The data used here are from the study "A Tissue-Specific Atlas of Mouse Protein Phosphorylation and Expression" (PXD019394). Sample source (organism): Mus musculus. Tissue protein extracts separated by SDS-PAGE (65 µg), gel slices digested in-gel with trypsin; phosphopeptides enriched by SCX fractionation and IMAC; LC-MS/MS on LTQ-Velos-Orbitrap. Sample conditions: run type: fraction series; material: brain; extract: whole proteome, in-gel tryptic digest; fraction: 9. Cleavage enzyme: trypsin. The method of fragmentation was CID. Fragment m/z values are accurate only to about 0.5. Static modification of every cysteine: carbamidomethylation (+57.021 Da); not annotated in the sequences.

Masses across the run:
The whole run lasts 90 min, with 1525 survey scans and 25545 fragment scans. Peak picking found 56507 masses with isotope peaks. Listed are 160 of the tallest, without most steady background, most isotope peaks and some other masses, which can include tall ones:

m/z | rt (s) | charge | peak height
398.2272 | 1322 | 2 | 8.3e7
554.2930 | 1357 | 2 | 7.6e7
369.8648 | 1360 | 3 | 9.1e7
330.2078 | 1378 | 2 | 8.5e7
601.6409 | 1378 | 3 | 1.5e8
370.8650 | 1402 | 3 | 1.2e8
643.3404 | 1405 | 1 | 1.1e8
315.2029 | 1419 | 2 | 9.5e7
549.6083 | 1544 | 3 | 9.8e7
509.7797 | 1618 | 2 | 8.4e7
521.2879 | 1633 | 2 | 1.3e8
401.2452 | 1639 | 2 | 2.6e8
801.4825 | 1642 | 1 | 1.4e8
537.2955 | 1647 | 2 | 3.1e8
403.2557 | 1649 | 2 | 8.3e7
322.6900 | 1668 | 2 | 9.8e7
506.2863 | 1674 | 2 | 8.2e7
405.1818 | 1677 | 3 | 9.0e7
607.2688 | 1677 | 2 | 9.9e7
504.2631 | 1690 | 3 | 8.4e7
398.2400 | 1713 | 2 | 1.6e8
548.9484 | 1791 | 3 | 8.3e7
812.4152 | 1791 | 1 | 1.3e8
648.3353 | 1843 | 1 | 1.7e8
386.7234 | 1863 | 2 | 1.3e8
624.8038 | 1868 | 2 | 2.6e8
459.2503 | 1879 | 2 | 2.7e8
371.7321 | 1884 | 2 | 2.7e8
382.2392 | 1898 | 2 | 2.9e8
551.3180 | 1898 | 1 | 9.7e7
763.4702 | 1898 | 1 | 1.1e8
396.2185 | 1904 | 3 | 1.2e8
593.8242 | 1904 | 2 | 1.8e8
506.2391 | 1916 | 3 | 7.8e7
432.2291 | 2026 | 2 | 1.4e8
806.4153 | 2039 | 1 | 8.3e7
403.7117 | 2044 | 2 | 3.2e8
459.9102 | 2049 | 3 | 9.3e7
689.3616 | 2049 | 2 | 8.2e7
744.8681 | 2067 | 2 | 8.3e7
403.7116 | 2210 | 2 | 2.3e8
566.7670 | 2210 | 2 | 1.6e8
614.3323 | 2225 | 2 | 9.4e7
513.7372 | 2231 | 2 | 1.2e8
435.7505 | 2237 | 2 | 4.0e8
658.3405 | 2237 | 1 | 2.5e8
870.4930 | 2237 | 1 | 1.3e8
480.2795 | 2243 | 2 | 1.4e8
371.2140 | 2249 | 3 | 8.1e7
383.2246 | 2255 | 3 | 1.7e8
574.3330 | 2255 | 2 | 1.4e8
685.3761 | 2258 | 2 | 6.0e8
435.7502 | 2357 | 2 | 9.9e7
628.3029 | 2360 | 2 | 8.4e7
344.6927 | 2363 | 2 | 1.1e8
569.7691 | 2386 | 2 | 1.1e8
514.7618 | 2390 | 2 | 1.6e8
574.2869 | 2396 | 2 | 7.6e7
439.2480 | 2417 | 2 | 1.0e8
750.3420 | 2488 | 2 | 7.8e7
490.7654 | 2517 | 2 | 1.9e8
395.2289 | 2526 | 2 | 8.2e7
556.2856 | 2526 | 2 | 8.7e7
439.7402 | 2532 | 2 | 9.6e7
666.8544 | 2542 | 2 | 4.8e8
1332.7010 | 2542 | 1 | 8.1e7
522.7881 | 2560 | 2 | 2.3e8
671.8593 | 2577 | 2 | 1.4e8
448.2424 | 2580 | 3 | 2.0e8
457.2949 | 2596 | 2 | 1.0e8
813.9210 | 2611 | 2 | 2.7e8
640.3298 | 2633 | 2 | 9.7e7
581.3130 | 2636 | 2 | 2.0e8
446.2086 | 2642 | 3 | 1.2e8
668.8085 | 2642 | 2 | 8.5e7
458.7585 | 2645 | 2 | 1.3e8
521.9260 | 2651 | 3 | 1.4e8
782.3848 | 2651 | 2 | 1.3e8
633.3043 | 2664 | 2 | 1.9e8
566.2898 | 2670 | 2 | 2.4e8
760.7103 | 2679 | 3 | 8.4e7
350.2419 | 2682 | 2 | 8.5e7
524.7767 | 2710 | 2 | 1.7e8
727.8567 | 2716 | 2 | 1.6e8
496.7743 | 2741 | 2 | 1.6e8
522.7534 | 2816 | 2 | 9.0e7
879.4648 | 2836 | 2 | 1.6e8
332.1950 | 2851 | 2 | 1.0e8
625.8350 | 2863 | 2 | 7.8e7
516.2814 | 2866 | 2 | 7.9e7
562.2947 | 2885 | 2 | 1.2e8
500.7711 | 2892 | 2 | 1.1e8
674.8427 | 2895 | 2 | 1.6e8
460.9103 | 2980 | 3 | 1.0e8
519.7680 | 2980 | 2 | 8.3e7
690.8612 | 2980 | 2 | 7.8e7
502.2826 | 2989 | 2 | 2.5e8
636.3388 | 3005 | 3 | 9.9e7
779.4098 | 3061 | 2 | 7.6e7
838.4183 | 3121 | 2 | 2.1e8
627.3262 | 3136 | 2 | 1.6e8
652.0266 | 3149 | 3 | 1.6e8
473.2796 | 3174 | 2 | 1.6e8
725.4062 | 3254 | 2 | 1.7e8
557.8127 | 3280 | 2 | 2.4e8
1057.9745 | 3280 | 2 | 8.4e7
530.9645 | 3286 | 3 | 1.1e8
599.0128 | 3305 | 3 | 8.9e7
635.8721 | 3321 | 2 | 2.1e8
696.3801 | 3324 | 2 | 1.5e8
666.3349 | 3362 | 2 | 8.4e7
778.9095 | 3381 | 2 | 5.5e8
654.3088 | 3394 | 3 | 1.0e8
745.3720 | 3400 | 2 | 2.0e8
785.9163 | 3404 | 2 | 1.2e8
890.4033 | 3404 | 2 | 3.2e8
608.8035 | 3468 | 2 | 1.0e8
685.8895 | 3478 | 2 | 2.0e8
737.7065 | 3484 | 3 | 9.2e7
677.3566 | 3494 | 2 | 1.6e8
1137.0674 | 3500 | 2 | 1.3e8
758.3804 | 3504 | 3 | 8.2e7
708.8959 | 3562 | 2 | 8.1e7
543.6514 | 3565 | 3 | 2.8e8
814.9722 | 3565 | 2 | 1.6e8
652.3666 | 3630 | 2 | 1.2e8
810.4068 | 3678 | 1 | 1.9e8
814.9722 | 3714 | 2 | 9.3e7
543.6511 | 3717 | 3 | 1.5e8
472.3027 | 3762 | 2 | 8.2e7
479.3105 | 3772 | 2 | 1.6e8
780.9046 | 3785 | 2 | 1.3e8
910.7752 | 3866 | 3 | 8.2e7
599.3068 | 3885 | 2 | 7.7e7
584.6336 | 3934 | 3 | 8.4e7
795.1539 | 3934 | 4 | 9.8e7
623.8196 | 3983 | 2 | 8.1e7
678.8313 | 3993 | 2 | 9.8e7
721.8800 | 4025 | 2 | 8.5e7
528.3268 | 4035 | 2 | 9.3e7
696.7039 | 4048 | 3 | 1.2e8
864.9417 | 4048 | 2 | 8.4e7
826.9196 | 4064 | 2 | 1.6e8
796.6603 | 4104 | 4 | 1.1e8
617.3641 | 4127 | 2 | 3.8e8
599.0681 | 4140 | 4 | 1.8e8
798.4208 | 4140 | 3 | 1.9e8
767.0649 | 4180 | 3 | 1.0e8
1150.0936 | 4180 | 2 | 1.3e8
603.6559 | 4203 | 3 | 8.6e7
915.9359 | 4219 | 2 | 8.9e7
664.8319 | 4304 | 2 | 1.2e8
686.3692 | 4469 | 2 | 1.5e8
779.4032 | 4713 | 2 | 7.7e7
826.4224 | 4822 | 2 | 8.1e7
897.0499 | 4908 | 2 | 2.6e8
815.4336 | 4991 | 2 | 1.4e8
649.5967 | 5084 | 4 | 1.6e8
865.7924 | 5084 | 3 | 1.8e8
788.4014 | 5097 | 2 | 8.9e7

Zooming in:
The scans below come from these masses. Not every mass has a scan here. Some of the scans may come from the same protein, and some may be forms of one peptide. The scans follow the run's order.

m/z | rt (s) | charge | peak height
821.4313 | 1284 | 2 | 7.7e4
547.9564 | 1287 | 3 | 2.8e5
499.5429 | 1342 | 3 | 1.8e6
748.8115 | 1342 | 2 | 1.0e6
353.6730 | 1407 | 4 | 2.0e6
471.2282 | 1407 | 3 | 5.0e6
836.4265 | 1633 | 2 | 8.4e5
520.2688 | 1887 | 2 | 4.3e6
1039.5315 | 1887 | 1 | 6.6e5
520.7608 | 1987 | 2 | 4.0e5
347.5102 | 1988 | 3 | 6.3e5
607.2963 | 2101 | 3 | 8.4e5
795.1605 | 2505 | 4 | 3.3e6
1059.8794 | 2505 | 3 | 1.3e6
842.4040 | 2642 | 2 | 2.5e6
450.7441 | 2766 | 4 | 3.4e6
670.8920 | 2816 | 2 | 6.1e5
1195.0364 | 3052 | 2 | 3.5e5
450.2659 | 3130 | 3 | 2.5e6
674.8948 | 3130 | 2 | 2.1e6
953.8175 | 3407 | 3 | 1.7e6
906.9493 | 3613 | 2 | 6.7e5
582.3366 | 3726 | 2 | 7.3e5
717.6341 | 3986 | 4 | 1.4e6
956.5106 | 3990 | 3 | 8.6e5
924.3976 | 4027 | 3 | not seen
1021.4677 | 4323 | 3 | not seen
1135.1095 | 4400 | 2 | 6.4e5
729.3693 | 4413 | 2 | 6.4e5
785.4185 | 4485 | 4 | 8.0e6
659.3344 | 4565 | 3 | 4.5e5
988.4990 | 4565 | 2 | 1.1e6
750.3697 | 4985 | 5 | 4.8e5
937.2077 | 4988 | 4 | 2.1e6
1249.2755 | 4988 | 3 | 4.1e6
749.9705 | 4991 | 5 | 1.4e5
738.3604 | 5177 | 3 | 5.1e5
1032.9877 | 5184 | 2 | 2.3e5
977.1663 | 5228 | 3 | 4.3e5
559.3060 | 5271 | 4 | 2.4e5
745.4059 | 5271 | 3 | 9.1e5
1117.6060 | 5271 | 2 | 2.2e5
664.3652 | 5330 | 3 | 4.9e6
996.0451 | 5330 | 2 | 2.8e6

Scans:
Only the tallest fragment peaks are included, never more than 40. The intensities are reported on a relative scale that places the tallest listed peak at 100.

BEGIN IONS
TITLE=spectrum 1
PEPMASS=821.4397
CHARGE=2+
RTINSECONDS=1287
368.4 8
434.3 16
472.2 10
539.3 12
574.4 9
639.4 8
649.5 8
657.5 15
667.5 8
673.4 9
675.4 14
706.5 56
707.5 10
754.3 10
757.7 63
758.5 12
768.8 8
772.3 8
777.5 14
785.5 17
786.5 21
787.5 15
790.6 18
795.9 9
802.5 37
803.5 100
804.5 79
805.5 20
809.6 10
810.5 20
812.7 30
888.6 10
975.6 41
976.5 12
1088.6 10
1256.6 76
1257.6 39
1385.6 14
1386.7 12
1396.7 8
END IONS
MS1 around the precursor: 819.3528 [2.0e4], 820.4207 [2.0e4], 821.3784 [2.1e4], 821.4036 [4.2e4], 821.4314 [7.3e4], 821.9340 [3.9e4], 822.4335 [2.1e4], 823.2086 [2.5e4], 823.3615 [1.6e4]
Top candidate: KKEPAISSQNSPEAR
Posterior probability: 0.90
Identified fragments: 368.4 b3-H2O; 472.2 y4; 639.4 a6; 649.5 b6-H2O; 667.5 b6; 673.4 y6; 754.3 b7; 757.7 y14^2; 812.7 precursor-H2O^2; 888.6 y8; 975.6 y9; 976.5 y9 isotope; 1088.6 y10; 1256.6 y12; 1257.6 y12 isotope; 1385.6 y13; 1386.7 y13 isotope; 1396.7 b13

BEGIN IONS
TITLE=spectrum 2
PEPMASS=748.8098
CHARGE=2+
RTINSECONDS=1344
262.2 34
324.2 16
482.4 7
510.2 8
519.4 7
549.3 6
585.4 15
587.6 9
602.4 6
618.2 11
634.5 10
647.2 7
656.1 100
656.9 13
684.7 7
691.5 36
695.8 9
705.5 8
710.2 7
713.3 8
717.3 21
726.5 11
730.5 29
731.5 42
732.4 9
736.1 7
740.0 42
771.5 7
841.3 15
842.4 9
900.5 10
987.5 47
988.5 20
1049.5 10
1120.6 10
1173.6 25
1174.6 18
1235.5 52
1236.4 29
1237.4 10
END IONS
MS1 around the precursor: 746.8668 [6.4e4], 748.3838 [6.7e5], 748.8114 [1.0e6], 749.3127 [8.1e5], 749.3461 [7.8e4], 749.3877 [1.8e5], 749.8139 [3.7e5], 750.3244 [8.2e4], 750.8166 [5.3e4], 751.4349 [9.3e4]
Top candidate: DAHWSEDHAADSR
Posterior probability: 0.99
Identified fragments: 262.2 y2; 324.2 b3; 482.4 a4; 510.2 b4; 519.4 y5; 587.6 y10^2; 656.1 y11^2; 691.5 y12^2; 726.5 b6; 740.0 precursor-H2O^2; 771.5 y7; 841.3 b7; 842.4 b7 isotope; 900.5 y8; 987.5 y9; 988.5 y9 isotope; 1049.5 b9; 1120.6 b10; 1173.6 y10; 1174.6 y10 isotope; 1235.5 b11; 1236.4 b11 isotope

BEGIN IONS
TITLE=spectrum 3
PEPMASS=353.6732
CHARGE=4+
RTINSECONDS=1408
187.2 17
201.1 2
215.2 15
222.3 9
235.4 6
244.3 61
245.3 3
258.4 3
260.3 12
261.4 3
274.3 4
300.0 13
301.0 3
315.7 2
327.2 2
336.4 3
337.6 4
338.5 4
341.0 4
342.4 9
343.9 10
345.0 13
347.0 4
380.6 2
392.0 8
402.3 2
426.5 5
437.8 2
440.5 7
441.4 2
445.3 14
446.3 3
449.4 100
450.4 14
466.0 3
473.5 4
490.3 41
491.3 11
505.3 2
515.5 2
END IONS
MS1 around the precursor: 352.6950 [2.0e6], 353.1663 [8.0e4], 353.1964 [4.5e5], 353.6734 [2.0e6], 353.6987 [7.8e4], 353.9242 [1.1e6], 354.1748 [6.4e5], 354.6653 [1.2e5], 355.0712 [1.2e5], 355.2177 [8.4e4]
Top candidate: GSGAGGAGGPGTPGGAQR
Posterior probability: 0.30
Identified fragments: 343.9 y7^2; 449.4 y10^2

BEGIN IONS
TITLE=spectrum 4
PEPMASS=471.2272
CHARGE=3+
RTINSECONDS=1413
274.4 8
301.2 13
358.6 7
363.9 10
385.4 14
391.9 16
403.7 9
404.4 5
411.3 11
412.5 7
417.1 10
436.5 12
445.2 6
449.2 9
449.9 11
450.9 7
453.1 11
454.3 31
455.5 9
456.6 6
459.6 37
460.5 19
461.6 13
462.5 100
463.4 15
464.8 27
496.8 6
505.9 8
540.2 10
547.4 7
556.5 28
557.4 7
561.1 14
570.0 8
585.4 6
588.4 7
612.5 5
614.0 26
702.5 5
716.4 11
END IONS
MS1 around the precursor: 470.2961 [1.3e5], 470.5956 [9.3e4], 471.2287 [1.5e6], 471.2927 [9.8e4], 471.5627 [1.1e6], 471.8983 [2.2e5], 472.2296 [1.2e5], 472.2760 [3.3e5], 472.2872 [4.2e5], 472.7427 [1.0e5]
Top candidate: GSGAGGAGGPGTPGGAQR
Posterior probability: 0.60
Identified fragments: 363.9 b11^2; 449.2 y10^2; 462.5 b13^2; 585.4 y6

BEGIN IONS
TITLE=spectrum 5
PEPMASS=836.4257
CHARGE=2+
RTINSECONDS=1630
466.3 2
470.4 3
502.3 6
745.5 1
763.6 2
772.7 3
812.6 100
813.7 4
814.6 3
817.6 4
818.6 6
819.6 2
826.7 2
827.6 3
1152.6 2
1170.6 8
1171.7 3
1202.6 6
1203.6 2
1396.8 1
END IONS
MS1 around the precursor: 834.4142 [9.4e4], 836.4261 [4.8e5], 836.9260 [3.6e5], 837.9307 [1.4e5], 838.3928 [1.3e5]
Top candidate: KLLDGPSTDKDPEEK
Posterior probability: 0.99
Identified fragments: 470.4 b4; 502.3 y4; 745.5 y6; 772.7 y14^2; 812.6 b8; 813.7 b8 isotope; 827.6 precursor-H2O^2; 1152.6 b11-H2O; 1170.6 b11; 1171.7 b11 isotope; 1202.6 y11; 1203.6 y11 isotope; 1396.8 b13

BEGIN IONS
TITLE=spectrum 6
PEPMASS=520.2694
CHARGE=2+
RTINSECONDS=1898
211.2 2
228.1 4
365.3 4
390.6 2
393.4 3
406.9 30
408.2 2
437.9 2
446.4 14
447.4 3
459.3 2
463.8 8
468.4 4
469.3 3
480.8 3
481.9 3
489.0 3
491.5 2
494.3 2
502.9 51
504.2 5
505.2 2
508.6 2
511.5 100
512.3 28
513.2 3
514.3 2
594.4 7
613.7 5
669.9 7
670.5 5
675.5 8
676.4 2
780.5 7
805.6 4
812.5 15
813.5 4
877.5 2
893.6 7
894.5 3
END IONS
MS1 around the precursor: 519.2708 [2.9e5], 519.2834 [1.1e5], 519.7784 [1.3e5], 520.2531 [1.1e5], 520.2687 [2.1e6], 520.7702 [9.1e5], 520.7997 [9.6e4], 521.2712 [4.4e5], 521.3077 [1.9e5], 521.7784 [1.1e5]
Top candidate: LNHNDWIK
Posterior probability: 0.99
Identified fragments: 211.2 b2-NH3; 228.1 b2; 365.3 b3; 406.9 y6^2; 446.4 y3; 447.4 y3 isotope; 463.8 y7^2; 511.5 precursor-H2O^2; 594.4 b5; 675.5 y5; 676.4 y5 isotope; 780.5 b6; 812.5 y6; 813.5 y6 isotope; 893.6 b7; 894.5 b7 isotope

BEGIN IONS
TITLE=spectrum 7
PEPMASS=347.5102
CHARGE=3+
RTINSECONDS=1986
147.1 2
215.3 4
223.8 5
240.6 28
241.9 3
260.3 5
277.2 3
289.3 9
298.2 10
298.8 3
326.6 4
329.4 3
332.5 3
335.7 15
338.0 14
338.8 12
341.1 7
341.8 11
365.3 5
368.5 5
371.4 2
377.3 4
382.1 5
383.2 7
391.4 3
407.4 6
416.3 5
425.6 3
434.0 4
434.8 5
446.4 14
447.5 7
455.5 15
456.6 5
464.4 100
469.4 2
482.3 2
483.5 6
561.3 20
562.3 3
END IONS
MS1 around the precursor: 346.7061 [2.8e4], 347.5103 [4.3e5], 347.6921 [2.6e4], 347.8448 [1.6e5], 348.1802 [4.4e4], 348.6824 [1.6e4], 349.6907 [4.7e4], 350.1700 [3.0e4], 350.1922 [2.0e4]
Relative to scan 6, the neutral mass is about 0.98 Da heavier. The peaks in common include that scan's b3, y3 and y6^2.
Top candidate: LNHN[Deamidated]DWIK
Posterior probability: 0.95
Identified fragments: 147.1 y1; 240.6 b4^2; 260.3 y2; 289.3 b5-H2O^2; 298.2 b5^2; 341.8 precursor-H2O^3; 365.3 b3; 407.4 y6^2; 446.4 y3; 455.5 y7-H2O^2; 464.4 y7^2; 561.3 y4; 562.3 y4 isotope

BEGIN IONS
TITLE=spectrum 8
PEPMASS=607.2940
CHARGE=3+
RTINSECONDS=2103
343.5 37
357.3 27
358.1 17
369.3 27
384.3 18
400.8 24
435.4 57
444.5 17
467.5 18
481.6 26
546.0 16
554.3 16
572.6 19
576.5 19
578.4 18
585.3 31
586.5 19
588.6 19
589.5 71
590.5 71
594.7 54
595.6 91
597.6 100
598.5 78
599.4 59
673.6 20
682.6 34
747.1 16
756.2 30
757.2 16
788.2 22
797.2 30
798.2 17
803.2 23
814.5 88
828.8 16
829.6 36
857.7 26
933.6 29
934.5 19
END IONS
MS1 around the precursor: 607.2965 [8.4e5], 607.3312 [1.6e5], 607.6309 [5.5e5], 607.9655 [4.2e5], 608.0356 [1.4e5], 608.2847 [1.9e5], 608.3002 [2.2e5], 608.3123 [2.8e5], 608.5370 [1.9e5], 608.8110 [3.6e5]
Top candidate: ARPPGPHSSPSYEFYK
Posterior probability: 0.35
Identified fragments: 357.3 b7^2; 400.8 b8^2; 435.4 b9-H2O^2; 444.5 b9^2; 554.3 y9^2; 576.5 b6; 673.6 b13-H2O^2; 682.6 b13^2; 756.2 b14^2; 797.2 y14^2; 933.6 y7; 934.5 y7 isotope

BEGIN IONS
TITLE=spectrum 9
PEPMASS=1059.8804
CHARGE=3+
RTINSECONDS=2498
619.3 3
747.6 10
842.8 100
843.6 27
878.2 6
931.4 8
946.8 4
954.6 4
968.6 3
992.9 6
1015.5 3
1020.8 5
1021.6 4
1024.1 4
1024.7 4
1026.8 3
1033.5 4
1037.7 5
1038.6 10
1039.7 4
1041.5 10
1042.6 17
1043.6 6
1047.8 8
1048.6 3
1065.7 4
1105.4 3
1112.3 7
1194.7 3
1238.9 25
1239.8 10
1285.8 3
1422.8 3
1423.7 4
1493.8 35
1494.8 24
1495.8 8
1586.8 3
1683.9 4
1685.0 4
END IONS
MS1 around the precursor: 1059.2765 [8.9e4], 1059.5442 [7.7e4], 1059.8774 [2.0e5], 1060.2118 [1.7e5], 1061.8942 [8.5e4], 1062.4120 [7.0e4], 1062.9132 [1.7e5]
Top candidate: GPSSSATLPRPPHHAPPGPAAGAPPPGCATLPR with an M+1 precursor
Posterior probability: 0.90
Identified fragments: 747.6 b15^2; 842.8 y18^2; 878.2 y19^2; 946.8 y20^2; 954.6 b10; 968.6 y9; 992.9 b21^2; 1033.5 b11-H2O; 1065.7 y10; 1105.4 b24^2; 1112.3 y23^2; 1238.9 y25^2; 1285.8 b13; 1422.8 b14; 1423.7 b14 isotope; 1493.8 b15; 1494.8 b15 isotope; 1586.8 y17; 1683.9 y18; 1685.0 y18 isotope

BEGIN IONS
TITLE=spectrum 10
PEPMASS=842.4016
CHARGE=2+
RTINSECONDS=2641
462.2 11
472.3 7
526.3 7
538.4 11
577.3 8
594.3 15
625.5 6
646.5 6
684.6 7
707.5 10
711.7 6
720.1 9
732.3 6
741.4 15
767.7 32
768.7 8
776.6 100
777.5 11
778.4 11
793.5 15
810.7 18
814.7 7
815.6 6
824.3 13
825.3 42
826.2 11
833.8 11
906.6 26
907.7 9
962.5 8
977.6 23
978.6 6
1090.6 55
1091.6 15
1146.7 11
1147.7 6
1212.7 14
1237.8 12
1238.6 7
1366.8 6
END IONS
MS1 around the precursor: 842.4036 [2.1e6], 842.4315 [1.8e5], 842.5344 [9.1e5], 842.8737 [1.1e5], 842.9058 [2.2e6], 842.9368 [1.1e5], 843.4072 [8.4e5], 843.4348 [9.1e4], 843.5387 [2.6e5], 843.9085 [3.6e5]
Top candidate: IYDVSEAKAEDTSQK
Posterior probability: 0.90
Identified fragments: 707.5 y6 or b6; 778.4 y7; 833.8 precursor-H2O^2; 906.6 y8 or b8; 977.6 y9 or b9

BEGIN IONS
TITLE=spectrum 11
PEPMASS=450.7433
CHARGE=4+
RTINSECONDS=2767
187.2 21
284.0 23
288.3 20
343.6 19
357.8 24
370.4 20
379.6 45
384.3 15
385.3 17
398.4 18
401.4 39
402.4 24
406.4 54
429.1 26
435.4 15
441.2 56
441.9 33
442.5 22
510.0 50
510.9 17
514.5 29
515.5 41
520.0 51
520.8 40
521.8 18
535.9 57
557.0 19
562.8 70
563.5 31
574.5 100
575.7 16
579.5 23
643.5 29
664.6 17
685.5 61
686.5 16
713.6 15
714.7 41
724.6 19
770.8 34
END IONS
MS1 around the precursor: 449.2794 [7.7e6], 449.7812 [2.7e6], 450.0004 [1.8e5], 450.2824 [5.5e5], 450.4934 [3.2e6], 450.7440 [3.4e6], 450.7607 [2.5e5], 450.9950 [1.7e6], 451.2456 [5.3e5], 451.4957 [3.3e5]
Top candidate: REAR[Deamidated]QQGCVAELLLR
Posterior probability: 0.60
Not ruled out: R[Deamidated]EARQQGCVAELLLR, probability 0.15; REARQQ[Deamidated]GCVAELLLR, probability 0.10
The peaks do not settle the modification site.
Identified fragments under the best match: 288.3 y2; 398.4 y7-H2O^2; 401.4 y3; 514.5 y4; 579.5 b10^2; 643.5 y5; 713.6 y12-H2O^2; 714.7 y6

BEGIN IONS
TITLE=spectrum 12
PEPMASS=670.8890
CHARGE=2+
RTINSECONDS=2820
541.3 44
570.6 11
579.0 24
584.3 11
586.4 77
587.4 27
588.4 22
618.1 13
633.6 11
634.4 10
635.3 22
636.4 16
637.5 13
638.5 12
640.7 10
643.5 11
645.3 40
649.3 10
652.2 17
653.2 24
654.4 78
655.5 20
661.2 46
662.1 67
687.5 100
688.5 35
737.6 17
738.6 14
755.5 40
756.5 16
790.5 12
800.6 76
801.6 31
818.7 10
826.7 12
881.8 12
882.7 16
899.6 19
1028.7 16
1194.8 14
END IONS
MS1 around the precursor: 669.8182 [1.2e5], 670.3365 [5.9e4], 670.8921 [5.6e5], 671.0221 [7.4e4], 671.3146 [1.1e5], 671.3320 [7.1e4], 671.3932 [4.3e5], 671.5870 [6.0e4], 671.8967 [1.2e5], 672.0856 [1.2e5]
Top candidate: LAQEVLTPTQIK
Posterior probability: 0.90
Identified fragments: 541.3 b5; 579.0 y10^2; 586.4 y5; 587.4 y5 isotope; 654.4 b6; 655.5 b6 isotope; 662.1 precursor-H2O^2; 687.5 y6; 688.5 y6 isotope; 737.6 b7-H2O; 755.5 b7; 756.5 b7 isotope; 800.6 y7; 801.6 y7 isotope; 899.6 y8; 1028.7 y9; 1194.8 b11

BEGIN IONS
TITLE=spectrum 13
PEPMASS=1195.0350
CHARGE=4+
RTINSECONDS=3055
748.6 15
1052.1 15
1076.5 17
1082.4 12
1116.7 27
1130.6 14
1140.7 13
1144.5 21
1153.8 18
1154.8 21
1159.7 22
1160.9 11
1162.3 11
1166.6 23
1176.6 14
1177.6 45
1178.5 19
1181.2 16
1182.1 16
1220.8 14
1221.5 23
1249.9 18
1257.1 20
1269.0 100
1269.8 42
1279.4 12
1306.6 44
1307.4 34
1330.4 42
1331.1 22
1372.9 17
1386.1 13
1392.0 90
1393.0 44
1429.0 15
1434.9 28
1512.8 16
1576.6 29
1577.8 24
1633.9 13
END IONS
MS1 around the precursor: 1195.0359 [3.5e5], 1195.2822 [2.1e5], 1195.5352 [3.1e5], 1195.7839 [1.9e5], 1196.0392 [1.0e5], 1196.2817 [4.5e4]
Top candidate: unknown

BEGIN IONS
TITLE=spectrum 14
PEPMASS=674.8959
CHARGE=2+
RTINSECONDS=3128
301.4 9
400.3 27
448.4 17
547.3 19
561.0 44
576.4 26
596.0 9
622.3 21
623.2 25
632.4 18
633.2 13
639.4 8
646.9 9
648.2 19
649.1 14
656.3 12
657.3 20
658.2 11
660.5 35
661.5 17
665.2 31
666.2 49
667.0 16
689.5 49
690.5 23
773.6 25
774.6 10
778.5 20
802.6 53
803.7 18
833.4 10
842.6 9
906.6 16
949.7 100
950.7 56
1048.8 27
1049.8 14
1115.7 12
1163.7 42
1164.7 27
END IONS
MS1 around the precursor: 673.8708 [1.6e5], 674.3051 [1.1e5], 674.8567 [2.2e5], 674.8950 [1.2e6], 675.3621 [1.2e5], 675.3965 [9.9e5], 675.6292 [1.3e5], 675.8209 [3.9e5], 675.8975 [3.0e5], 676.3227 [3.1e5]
Top candidate: GKDVFIIQTISK
Posterior probability: 0.99
Identified fragments: 301.4 b3; 400.3 b4; 448.4 y4; 547.3 b5; 576.4 y5; 660.5 b6; 661.5 b6 isotope; 666.2 precursor-H2O^2; 689.5 y6; 690.5 y6 isotope; 773.6 b7; 774.6 b7 isotope; 802.6 y7; 803.7 y7 isotope; 949.7 y8; 950.7 y8 isotope; 1048.8 y9; 1049.8 y9 isotope; 1115.7 b10; 1163.7 y10; 1164.7 y10 isotope

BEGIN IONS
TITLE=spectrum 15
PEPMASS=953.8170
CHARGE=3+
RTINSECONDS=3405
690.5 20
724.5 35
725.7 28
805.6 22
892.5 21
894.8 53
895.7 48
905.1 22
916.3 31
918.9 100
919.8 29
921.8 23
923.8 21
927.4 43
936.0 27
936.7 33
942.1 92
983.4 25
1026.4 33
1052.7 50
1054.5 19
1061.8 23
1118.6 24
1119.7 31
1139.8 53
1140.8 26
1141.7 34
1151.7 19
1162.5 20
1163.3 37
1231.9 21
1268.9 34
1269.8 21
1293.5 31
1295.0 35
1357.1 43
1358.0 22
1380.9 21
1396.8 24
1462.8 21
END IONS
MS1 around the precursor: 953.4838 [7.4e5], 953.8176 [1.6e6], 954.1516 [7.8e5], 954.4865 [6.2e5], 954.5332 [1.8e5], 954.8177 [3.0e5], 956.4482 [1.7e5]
Top candidate: ICDFSNASKPQTIQESTGGIVEVLHK with an M+1 precursor
Posterior probability: 0.55
Not ruled out: ICDFSNASKPQ[Deamidated]TIQESTGGIVEVLHK, probability 0.20; ICDFSNASKPQTIQ[Deamidated]ESTGGIVEVLHK, probability 0.05; ICDFSN[Deamidated]ASKPQTIQESTGGIVEVLHK, probability 0.05
Identified fragments under the best match: 724.5 y6; 894.8 y8; 905.1 b25^3; 916.3 y25^3; 918.9 y17^2; 1026.4 y19^2; 1052.7 y10; 1061.8 y20^2; 1118.6 y21^2; 1139.8 y11; 1140.8 y11 isotope; 1162.5 y22^2; 1231.9 b23^2; 1268.9 y12; 1269.8 y12 isotope; 1293.5 y24^2; 1357.1 b25^2; 1396.8 y13; 1462.8 b13

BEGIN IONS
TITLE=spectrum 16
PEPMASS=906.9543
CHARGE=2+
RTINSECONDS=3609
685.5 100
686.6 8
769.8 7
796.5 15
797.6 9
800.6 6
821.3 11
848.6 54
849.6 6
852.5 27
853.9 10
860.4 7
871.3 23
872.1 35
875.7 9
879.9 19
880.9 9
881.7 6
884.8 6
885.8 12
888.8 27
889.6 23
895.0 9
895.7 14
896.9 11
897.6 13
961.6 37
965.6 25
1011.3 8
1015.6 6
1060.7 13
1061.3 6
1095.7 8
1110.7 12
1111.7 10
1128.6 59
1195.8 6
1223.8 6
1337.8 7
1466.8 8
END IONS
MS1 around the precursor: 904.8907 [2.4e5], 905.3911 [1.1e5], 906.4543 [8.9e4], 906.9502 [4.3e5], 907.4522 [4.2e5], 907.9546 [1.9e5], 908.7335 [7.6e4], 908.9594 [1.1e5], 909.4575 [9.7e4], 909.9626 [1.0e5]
Top candidate: FQAEGGYVLYPQIGDR
Posterior probability: 0.90
Identified fragments: 685.5 y6; 686.6 y6 isotope; 769.8 y14^2; 848.6 y7; 849.6 y7 isotope; 852.5 b8; 961.6 y8; 965.6 b9; 1060.7 y9; 1110.7 b10-H2O; 1111.7 b10-H2O isotope; 1128.6 b10; 1223.8 y10; 1337.8 y12

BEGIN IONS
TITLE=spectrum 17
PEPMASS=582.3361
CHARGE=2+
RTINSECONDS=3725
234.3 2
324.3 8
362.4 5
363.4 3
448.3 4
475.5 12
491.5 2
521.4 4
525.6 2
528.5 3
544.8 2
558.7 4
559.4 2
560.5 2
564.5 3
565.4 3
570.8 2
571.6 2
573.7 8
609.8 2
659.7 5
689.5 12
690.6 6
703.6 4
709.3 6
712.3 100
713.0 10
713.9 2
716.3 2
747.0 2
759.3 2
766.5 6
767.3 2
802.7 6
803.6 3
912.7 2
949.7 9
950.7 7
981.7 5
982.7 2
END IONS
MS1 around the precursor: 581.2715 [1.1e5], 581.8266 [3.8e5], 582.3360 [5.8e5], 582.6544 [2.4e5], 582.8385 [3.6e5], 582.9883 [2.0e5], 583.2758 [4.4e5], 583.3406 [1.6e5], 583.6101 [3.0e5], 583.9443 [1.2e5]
Compared with scan 14, this peptide measures about 185.12 Da lighter. The peaks in common include that scan's y4, y6, y7 and y8. Moved by the same mass: scan 14's b5 to 362.4 (b3 here), b6 to 475.5 (b4 here).
Top candidate: DVFIIQTISK
Posterior probability: 0.99
Identified fragments: 234.3 y2; 362.4 b3; 448.3 y4; 475.5 b4; 559.4 y5-NH3; 560.5 a5; 573.7 precursor-H2O^2; 689.5 y6; 690.6 y6 isotope; 802.7 y7; 803.6 y7 isotope; 912.7 b8-H2O; 949.7 y8

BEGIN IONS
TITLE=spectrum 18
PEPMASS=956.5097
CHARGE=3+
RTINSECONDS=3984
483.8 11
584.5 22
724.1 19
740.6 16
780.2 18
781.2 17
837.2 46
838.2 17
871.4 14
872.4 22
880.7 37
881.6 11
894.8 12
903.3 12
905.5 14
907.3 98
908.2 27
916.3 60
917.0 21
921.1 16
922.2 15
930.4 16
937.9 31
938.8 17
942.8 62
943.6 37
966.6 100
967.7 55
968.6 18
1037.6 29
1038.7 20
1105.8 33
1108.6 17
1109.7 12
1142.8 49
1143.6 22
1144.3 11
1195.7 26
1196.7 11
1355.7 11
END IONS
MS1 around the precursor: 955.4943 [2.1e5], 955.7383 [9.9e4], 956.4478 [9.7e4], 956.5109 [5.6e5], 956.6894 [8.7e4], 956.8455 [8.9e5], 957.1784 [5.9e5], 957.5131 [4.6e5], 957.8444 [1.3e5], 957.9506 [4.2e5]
Top candidate: DLTHFGVVHGPSAQLLSAAPEGVPLAQR
Posterior probability: 0.90
Identified fragments: 483.8 y9^2; 584.5 y5; 724.1 b14^2; 740.6 y7; 837.2 b16^2; 871.4 b17-H2O^2; 880.7 b17^2 or y26^3; 903.3 y18^2; 907.3 b18-H2O^2; 916.3 b18^2; 966.6 y9; 967.7 y9 isotope; 1037.6 y10; 1038.7 y10 isotope; 1108.6 y11; 1109.7 y11 isotope; 1142.8 b23^2; 1195.7 y12; 1196.7 y12 isotope

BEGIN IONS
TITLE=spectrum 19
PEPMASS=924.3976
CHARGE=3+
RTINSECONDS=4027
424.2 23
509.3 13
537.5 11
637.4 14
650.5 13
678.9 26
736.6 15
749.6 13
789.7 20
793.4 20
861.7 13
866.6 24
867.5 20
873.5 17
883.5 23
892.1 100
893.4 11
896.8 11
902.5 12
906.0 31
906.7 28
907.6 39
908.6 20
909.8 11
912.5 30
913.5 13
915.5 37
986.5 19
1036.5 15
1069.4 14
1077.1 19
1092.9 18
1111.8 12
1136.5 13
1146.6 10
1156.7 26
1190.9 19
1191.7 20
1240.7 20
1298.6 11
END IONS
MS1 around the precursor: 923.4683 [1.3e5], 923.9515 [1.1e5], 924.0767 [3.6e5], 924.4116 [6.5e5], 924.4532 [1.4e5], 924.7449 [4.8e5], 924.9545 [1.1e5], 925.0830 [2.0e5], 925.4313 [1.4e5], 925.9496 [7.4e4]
Top candidate: EYWDYEAHVPSWGNQDDYQLVR with an M+1 precursor
Posterior probability: 0.55
Not ruled out: EYWDYEAHVPSWGN[Deamidated]QDDYQLVR, probability 0.05
Identified fragments under the best match: 789.7 y13^2; 793.4 y6; 907.6 y15^2; 1036.5 y8; 1146.6 y19^2; 1298.6 b21^2

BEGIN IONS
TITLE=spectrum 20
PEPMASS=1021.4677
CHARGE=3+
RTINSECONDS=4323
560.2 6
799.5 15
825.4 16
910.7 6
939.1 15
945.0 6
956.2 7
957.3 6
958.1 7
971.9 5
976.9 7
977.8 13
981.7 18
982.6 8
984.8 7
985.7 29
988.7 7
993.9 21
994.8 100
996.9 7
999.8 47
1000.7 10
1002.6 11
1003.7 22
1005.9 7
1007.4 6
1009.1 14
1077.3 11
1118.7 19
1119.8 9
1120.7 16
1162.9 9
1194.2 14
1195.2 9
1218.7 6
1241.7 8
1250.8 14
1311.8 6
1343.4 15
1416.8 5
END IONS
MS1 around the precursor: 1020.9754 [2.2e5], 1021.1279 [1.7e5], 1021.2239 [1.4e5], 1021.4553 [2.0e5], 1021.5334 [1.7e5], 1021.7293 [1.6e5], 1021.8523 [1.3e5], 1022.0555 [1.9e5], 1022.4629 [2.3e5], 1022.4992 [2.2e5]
Top candidate: MPFGQLM[Oxidation]SEFGGSGTGGWVHGVSFSASGNR with an M+2 precursor
Posterior probability: 0.85
Identified fragments: 560.2 y11^2; 825.4 y8; 910.7 y19^2; 939.1 y20^2; 945.0 y28^3; 981.7 y10; 982.6 y10 isotope; 1003.7 y21-H2O^2; 1077.3 y22^2; 1118.7 y11; 1119.8 y11 isotope; 1120.7 y23^2; 1194.2 y24^2; 1241.7 b11; 1250.8 y25^2; 1343.4 y27^2; 1416.8 y28^2

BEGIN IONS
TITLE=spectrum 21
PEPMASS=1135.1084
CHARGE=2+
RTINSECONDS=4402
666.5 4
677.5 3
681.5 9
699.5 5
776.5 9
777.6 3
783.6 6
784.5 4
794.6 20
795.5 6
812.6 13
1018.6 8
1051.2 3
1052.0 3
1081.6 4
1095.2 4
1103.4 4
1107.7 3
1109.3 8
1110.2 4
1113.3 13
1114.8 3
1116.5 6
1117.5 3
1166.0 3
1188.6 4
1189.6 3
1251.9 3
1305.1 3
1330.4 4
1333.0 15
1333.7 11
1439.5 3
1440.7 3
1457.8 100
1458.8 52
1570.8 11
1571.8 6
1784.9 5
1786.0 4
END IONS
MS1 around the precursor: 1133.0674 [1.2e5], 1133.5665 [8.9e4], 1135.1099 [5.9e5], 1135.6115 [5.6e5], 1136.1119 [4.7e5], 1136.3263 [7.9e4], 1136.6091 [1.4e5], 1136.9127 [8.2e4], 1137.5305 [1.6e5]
Top candidate: GVQTVTLIPGDGIGPEISASVMK
Posterior probability: 0.60
Identified fragments: 681.5 b7-H2O; 699.5 b7; 794.6 b8-H2O; 812.6 b8; 1018.6 y10; 1081.6 b11; 1188.6 y12; 1189.6 y12 isotope; 1251.9 b13; 1457.8 y15; 1458.8 y15 isotope; 1570.8 y16; 1571.8 y16 isotope; 1784.9 y18; 1786.0 y18 isotope

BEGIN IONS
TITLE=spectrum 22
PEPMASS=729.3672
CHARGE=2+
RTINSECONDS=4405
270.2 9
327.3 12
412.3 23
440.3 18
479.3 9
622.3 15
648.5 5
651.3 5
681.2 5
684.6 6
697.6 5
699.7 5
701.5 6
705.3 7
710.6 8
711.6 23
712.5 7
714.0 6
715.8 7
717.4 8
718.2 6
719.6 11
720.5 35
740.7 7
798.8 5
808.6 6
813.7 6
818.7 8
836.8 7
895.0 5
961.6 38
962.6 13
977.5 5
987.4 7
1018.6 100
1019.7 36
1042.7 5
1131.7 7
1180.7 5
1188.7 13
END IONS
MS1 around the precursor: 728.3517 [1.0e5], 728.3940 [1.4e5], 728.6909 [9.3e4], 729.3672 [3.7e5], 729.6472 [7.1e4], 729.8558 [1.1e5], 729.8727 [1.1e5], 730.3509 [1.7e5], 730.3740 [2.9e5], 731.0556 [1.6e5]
Top candidate: PGDGIGPEISASVMK
Posterior probability: 0.99
Identified fragments: 270.2 b3; 327.3 b4; 412.3 a5; 440.3 b5; 479.3 b6-H2O; 622.3 y6; 681.2 y14^2; 705.3 b8-H2O; 717.4 y7-H2O; 720.5 precursor-H2O^2; 961.6 y9; 962.6 y9 isotope; 1018.6 y10; 1019.7 y10 isotope; 1131.7 y11; 1180.7 b13; 1188.7 y12

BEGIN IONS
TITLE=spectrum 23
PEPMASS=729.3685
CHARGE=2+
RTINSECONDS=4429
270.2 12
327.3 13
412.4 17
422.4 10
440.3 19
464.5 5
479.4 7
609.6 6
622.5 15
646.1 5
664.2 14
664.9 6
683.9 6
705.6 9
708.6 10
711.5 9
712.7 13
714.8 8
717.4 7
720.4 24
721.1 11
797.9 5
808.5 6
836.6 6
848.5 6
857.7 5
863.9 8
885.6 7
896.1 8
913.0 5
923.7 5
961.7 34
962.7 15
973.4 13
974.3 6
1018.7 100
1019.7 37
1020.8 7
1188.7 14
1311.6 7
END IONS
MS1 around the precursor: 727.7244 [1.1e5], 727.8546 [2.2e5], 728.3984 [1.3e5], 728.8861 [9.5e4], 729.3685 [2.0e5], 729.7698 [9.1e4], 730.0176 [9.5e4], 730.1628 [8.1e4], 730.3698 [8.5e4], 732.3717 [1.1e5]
The same precursor as scan 22 and at about the same time. The peaks in common include that scan's b3, b4, b5, y6, y9, y10 and y12.
Top candidate: PGDGIGPEISASVMK
Posterior probability: 0.99
Identified fragments: 270.2 b3; 327.3 b4; 412.4 a5; 422.4 b5-H2O; 440.3 b5; 464.5 y4; 479.4 b6-H2O; 622.5 y6; 705.6 b8-H2O; 717.4 y7-H2O; 720.4 precursor-H2O^2; 808.5 a9; 836.6 b9; 923.7 b10; 961.7 y9; 962.7 y9 isotope; 1018.7 y10; 1019.7 y10 isotope; 1188.7 y12; 1311.6 b14

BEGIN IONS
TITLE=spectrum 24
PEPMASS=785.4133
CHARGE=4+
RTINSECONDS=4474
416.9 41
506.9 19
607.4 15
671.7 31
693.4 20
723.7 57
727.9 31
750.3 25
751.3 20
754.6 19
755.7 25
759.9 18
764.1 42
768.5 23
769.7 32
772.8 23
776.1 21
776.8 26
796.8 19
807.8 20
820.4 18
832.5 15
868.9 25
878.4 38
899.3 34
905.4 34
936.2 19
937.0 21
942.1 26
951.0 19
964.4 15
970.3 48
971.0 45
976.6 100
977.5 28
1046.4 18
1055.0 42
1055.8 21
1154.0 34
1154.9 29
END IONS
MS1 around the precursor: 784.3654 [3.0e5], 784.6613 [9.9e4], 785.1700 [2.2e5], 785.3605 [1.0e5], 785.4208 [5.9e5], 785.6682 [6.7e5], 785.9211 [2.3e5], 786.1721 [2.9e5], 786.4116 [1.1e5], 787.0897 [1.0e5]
Top candidate: VLTLSERPLDFLDLER[Deamidated]PLPTPQSEESR
Posterior probability: 0.30
Identified fragments: 416.9 y7^2; 607.4 y5; 750.3 b13^2; 764.1 y13^2; 820.4 y14^2; 832.5 y7; 878.4 y15^2; 976.6 y25^3; 1055.0 b18^2; 1154.0 b20^2

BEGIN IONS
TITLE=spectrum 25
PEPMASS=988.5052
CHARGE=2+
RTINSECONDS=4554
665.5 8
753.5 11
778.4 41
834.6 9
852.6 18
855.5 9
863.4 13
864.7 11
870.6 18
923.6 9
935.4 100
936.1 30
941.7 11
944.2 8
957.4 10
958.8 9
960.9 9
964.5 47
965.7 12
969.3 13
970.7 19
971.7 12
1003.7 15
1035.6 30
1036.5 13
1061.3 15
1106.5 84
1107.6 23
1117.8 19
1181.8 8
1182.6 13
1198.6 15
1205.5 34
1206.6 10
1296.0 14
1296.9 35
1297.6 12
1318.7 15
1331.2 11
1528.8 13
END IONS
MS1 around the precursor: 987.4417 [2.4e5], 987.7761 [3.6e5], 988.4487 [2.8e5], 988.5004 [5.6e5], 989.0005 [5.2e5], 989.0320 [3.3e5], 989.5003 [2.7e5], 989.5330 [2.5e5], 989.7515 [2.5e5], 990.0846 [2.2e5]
Top candidate: TN[Deamidated]GSSPLLVAAWGACTLTR
Posterior probability: 0.85
Identified fragments: 753.5 b8-H2O; 778.4 y7; 870.6 b9; 941.7 b10; 964.5 y8; 965.7 y8 isotope; 1035.6 y9; 1036.5 y9 isotope; 1106.5 y10; 1107.6 y10 isotope; 1198.6 b12; 1205.5 y11; 1206.6 y11 isotope; 1318.7 y12; 1528.8 y14

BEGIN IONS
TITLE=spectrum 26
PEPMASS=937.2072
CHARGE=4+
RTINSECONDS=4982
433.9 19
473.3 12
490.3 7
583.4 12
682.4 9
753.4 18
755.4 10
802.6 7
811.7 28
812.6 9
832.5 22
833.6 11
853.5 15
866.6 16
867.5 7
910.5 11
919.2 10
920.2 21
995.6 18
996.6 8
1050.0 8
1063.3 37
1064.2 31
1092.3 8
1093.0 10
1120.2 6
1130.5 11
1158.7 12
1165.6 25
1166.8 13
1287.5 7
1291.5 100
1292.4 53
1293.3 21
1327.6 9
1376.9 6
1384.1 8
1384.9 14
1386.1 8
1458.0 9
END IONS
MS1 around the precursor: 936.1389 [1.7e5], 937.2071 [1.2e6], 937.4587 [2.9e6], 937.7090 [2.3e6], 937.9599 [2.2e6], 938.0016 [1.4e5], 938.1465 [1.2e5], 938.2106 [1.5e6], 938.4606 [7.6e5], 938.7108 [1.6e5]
Top candidate: HLDSSAAAIIDAPMDIPGLNLSQQEYYPYVYYK
Posterior probability: 0.90
Identified fragments: 433.9 b9^2; 473.3 y3; 490.3 b10^2; 583.4 b12^2 or a6; 682.4 b7; 753.4 b8; 802.6 b16-H2O^2; 811.7 b16^2; 832.5 y6; 833.6 y6 isotope; 866.6 b9; 867.5 b9 isotope; 995.6 y7; 996.6 y7 isotope; 1063.3 y17^2; 1093.0 b22-H2O^2; 1158.7 y8; 1165.6 b12; 1166.8 b12 isotope; 1287.5 y9; 1291.5 y21^2; 1384.1 y23^2; 1458.0 b27^2

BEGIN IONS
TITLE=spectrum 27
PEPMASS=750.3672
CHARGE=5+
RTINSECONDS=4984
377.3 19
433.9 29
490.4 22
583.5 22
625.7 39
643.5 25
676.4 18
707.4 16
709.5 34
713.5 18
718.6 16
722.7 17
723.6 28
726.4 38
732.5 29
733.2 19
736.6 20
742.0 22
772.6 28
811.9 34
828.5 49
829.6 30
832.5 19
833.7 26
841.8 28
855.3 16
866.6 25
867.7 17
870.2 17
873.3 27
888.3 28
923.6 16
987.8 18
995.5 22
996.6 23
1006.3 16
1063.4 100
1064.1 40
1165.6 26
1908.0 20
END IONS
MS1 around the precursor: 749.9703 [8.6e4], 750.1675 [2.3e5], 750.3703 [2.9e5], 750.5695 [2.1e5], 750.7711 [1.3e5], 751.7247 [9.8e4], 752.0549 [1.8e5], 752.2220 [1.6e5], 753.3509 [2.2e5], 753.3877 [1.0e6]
Top candidate: HLDSSAAAIIDAPMDIPGLNLSQQEYYPYVYYK with an M+2 precursor
Posterior probability: 0.35
Not ruled out: HLDSSAAAIIDAPMDIPGLN[Deamidated]LSQQEYYPYVYYK with an M+1 precursor, probability 0.35; HLDSSAAAIIDAPMDIPGLNLSQQ[Deamidated]EYYPYVYYK with an M+1 precursor, probability 0.10; HLDSSAAAIIDAPMDIPGLNLSQ[Deamidated]QEYYPYVYYK with an M+1 precursor, probability 0.10
The 1 Da shift has two readings: isotope or deamidation.
Identified fragments under the best match: 377.3 b8^2; 433.9 b9^2; 490.4 b10^2; 583.5 b12^2; 772.6 y11^2; 811.9 b16^2; 832.5 y6; 866.6 b9; 867.7 b9 isotope; 888.3 b18^2; 995.5 y7; 1063.4 y17^2; 1165.6 b12

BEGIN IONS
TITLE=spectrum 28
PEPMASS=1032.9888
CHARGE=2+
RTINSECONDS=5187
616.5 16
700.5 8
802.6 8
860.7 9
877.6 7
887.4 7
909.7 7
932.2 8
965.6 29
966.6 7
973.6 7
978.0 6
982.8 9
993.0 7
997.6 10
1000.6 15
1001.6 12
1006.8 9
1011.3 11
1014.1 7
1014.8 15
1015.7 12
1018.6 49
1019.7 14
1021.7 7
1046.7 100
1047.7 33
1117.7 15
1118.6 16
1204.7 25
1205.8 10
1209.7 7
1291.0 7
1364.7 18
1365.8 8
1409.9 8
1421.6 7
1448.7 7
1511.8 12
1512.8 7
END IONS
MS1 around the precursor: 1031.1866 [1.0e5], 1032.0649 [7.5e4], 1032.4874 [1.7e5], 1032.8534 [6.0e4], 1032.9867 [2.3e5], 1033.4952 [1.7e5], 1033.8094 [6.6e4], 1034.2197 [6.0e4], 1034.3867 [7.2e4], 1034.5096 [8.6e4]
Top candidate: YFIEFCSAPFWGVVADR with an M+1 precursor
Posterior probability: 0.99
Identified fragments: 616.5 y6; 700.5 b5; 802.6 y7; 860.7 b6; 877.6 y15^2; 1000.6 b8-H2O; 1001.6 b8-H2O isotope; 1018.6 b8; 1019.7 b8 isotope; 1046.7 y9; 1047.7 y9 isotope; 1117.7 y10; 1204.7 y11; 1205.8 y11 isotope; 1364.7 y12; 1365.8 y12 isotope; 1448.7 b11; 1511.8 y13; 1512.8 y13 isotope

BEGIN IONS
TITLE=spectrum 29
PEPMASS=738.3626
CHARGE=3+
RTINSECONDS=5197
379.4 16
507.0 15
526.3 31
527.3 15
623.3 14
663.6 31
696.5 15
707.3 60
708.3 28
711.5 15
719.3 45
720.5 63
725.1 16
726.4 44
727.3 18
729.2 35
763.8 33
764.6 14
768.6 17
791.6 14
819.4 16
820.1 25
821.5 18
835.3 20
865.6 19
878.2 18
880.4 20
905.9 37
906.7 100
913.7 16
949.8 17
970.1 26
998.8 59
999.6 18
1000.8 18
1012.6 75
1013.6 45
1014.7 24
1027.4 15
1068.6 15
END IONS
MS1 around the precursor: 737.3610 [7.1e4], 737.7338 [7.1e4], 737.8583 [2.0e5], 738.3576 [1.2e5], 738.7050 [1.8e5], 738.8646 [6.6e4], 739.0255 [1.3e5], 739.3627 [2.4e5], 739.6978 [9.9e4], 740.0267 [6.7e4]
Top candidate: CGGQGDLLSGSLGVMVHWALR
Posterior probability: 0.85
Identified fragments: 663.6 y12^2; 707.3 y13^2; 763.8 y14^2; 820.1 y15^2; 835.3 b17^2; 905.9 y17^2; 970.1 y18^2; 998.8 y19^2; 1027.4 y20^2; 1068.6 y9

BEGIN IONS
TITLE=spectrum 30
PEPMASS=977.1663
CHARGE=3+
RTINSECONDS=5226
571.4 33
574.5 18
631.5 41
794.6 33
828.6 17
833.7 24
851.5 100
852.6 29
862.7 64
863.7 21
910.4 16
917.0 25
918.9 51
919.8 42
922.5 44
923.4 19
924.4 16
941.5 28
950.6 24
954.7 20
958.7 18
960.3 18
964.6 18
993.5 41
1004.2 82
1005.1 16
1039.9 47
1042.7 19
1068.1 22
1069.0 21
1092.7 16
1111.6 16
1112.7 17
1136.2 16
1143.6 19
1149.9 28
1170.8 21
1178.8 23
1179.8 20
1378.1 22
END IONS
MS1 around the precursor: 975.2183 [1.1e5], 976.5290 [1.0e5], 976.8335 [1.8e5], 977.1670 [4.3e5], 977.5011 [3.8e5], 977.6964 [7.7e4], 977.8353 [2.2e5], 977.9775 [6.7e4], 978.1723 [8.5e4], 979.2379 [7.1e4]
Top candidate: IPGFGVPCPSVQLWQGIVAAGYGN[Deamidated]GQVR with an M+1 precursor
Posterior probability: 0.35
Identified fragments: 571.4 b6; 574.5 y5; 631.5 y6; 794.6 y7; 828.6 b8; 851.5 y8; 852.6 y8 isotope; 862.7 b16^2; 918.9 b17^2; 922.5 y9; 923.4 y9 isotope; 993.5 y10; 1004.2 b19^2; 1039.9 b20^2; 1068.1 b21^2; 1092.7 y11; 1111.6 b11; 1149.9 b22^2; 1170.8 y22-H2O^2; 1378.1 b27^2

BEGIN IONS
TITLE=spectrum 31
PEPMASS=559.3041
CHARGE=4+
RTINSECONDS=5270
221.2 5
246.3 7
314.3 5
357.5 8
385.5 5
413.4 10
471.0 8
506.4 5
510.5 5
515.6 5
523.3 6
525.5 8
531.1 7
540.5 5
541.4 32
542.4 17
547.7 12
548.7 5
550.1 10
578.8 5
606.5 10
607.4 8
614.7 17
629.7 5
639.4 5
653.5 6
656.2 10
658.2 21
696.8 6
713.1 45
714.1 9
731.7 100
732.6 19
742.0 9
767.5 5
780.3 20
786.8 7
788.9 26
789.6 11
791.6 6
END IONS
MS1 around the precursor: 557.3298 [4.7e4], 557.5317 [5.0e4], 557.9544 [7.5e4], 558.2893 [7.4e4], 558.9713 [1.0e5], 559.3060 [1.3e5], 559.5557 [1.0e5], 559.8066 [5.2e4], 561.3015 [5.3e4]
Top candidate: DKVQENLLASGVDLVTYITR
Posterior probability: 0.90
Identified fragments: 506.4 b9^2; 550.1 b10^2; 653.5 y5; 742.0 b14^2; 791.6 b15^2

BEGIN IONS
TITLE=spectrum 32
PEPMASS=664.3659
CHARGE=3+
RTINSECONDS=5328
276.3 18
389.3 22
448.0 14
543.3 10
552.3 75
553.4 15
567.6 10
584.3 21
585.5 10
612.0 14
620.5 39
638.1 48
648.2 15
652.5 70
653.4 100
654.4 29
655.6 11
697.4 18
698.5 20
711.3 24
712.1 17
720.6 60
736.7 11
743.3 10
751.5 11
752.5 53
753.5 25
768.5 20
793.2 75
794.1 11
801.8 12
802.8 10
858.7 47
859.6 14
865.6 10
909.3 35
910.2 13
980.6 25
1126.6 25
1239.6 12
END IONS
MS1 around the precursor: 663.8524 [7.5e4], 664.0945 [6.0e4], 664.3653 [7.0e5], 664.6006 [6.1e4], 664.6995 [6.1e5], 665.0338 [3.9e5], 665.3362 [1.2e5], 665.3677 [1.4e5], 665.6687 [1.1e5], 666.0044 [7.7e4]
Top candidate: VQENLLASGVDLVTYITR
Posterior probability: 0.99
Identified fragments: 276.3 y2; 389.3 y3; 448.0 b9-H2O^2; 552.3 y4; 553.4 y4 isotope; 584.3 b5; 585.5 b5 isotope; 620.5 b12^2; 648.2 y12^2; 653.4 y5; 654.4 y5 isotope; 697.4 b6; 720.6 b14^2; 751.5 b7-NH3; 752.5 y6; 753.5 y6 isotope; 768.5 b7; 793.2 b15-H2O^2; 858.7 b16^2; 865.6 y7; 909.3 b17^2; 980.6 y8; 1126.6 b11; 1239.6 b12

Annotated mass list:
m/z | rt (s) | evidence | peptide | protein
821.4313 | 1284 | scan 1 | KKEPAISSQNSPEAR | Tcea1
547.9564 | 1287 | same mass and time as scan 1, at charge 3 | KKEPAISSQNSPEAR | Tcea1
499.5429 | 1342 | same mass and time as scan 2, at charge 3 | DAHWSEDHAADSR | Nudt9
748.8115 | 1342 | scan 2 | DAHWSEDHAADSR | Nudt9
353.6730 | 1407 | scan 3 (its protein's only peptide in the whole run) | GSGAGGAGGPGTPGGAQR (only a guess) | Rasip1, if the peptide is right (rests on one peptide)
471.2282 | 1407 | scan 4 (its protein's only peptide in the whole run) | GSGAGGAGGPGTPGGAQR (uncertain) | Rasip1, if the peptide is right (rests on one peptide)
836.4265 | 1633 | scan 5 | KLLDGPSTDKDPEEK | Tcea1
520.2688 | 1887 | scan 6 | LNHNDWIK | Atp6v1c1
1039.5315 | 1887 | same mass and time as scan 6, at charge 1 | LNHNDWIK | Atp6v1c1
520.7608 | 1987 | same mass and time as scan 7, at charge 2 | LNHN[Deamidated]DWIK | Atp6v1c1
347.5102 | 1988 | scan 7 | LNHN[Deamidated]DWIK | Atp6v1c1
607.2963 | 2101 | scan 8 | ARPPGPHSSPSYEFYK (only a guess) | Efnb3, if the peptide is right
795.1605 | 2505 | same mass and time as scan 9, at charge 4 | GPSSSATLPRPPHHAPPGPAAGAPPPGCATLPR with an M+1 precursor | Prrt1
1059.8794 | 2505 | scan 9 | GPSSSATLPRPPHHAPPGPAAGAPPPGCATLPR with an M+1 precursor | Prrt1
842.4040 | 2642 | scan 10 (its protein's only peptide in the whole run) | IYDVSEAKAEDTSQK | Cep350 (rests on one peptide)
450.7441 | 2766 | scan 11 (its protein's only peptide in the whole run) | REAR[Deamidated]QQGCVAELLLR (site uncertain) | Obscn (rests on one peptide)
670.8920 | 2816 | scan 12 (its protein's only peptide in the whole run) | LAQEVLTPTQIK | Lancl3 (rests on one peptide)
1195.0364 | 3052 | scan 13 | no label | -
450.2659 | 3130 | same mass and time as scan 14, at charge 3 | GKDVFIIQTISK | Prpsap2
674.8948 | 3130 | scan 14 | GKDVFIIQTISK | Prpsap2
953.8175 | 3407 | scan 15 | ICDFSNASKPQTIQESTGGIVEVLHK with an M+1 precursor (modification uncertain) | Hsd17b4
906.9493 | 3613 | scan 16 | FQAEGGYVLYPQIGDR | Efnb3
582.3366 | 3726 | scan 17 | DVFIIQTISK | Prpsap2
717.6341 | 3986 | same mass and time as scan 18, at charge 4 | DLTHFGVVHGPSAQLLSAAPEGVPLAQR | Wdr54
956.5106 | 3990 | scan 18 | DLTHFGVVHGPSAQLLSAAPEGVPLAQR | Wdr54
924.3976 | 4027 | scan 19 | EYWDYEAHVPSWGNQDDYQLVR with an M+1 precursor (uncertain) | Csnk2a2, if the peptide is right
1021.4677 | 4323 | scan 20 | MPFGQLM[Oxidation]SEFGGSGTGGWVHGVSFSASGNR with an M+2 precursor | Arpc1a
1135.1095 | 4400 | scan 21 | GVQTVTLIPGDGIGPEISASVMK (uncertain) | Idh3a, if the peptide is right
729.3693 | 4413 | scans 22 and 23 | PGDGIGPEISASVMK | Idh3a
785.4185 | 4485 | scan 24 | VLTLSERPLDFLDLER[Deamidated]PLPTPQSEESR (only a guess) | Mff, if the peptide is right
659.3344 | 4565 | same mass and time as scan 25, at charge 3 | TN[Deamidated]GSSPLLVAAWGACTLTR | Naxd
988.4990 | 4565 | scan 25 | TN[Deamidated]GSSPLLVAAWGACTLTR | Naxd
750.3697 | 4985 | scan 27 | HLDSSAAAIIDAPMDIPGLNLSQQEYYPYVYYK with an M+2 precursor (uncertain) | Atp6v1c1
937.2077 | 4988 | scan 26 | HLDSSAAAIIDAPMDIPGLNLSQQEYYPYVYYK | Atp6v1c1
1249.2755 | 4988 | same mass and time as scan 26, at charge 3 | HLDSSAAAIIDAPMDIPGLNLSQQEYYPYVYYK | Atp6v1c1
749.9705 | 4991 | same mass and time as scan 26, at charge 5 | HLDSSAAAIIDAPMDIPGLNLSQQEYYPYVYYK | Atp6v1c1
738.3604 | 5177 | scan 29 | CGGQGDLLSGSLGVMVHWALR | Naxd
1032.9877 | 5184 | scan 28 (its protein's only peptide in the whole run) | YFIEFCSAPFWGVVADR with an M+1 precursor | Mfsd6 (rests on one peptide)
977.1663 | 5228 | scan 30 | IPGFGVPCPSVQLWQGIVAAGYGN[Deamidated]GQVR with an M+1 precursor (only a guess) | Wdr54, if the peptide is right
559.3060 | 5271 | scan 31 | DKVQENLLASGVDLVTYITR | Atp6v1c1
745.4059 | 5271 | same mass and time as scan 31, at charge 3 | DKVQENLLASGVDLVTYITR | Atp6v1c1
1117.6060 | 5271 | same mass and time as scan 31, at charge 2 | DKVQENLLASGVDLVTYITR | Atp6v1c1
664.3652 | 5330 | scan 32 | VQENLLASGVDLVTYITR | Atp6v1c1
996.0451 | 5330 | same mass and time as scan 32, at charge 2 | VQENLLASGVDLVTYITR | Atp6v1c1

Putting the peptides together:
- Scans 1 and 5: 2 peptides of Transcription elongation factor A protein 1 (Tcea1, P10711). These scans cover residues 75-104 of its 301 residues.
- Scans 6, 7, 26, 27, 31 and 32: 4 peptides of V-type proton ATPase subunit C 1 (Atp6v1c1, Q9Z1G3). These scans cover residues 85-104, 192-199 and 341-373 of its 382 residues.
- Scans 14 and 17: 2 peptides of Phosphoribosyl pyrophosphate synthase-associated protein 2 (Prpsap2, Q8R574). These scans cover residues 69-80 of its 369 residues.
- Scans 25 and 29: 2 peptides of ATP-dependent (S)-NAD(P)H-hydrate dehydratase (Naxd, Q9CZ42). These scans cover residues 266-286 and 292-310 of its 343 residues.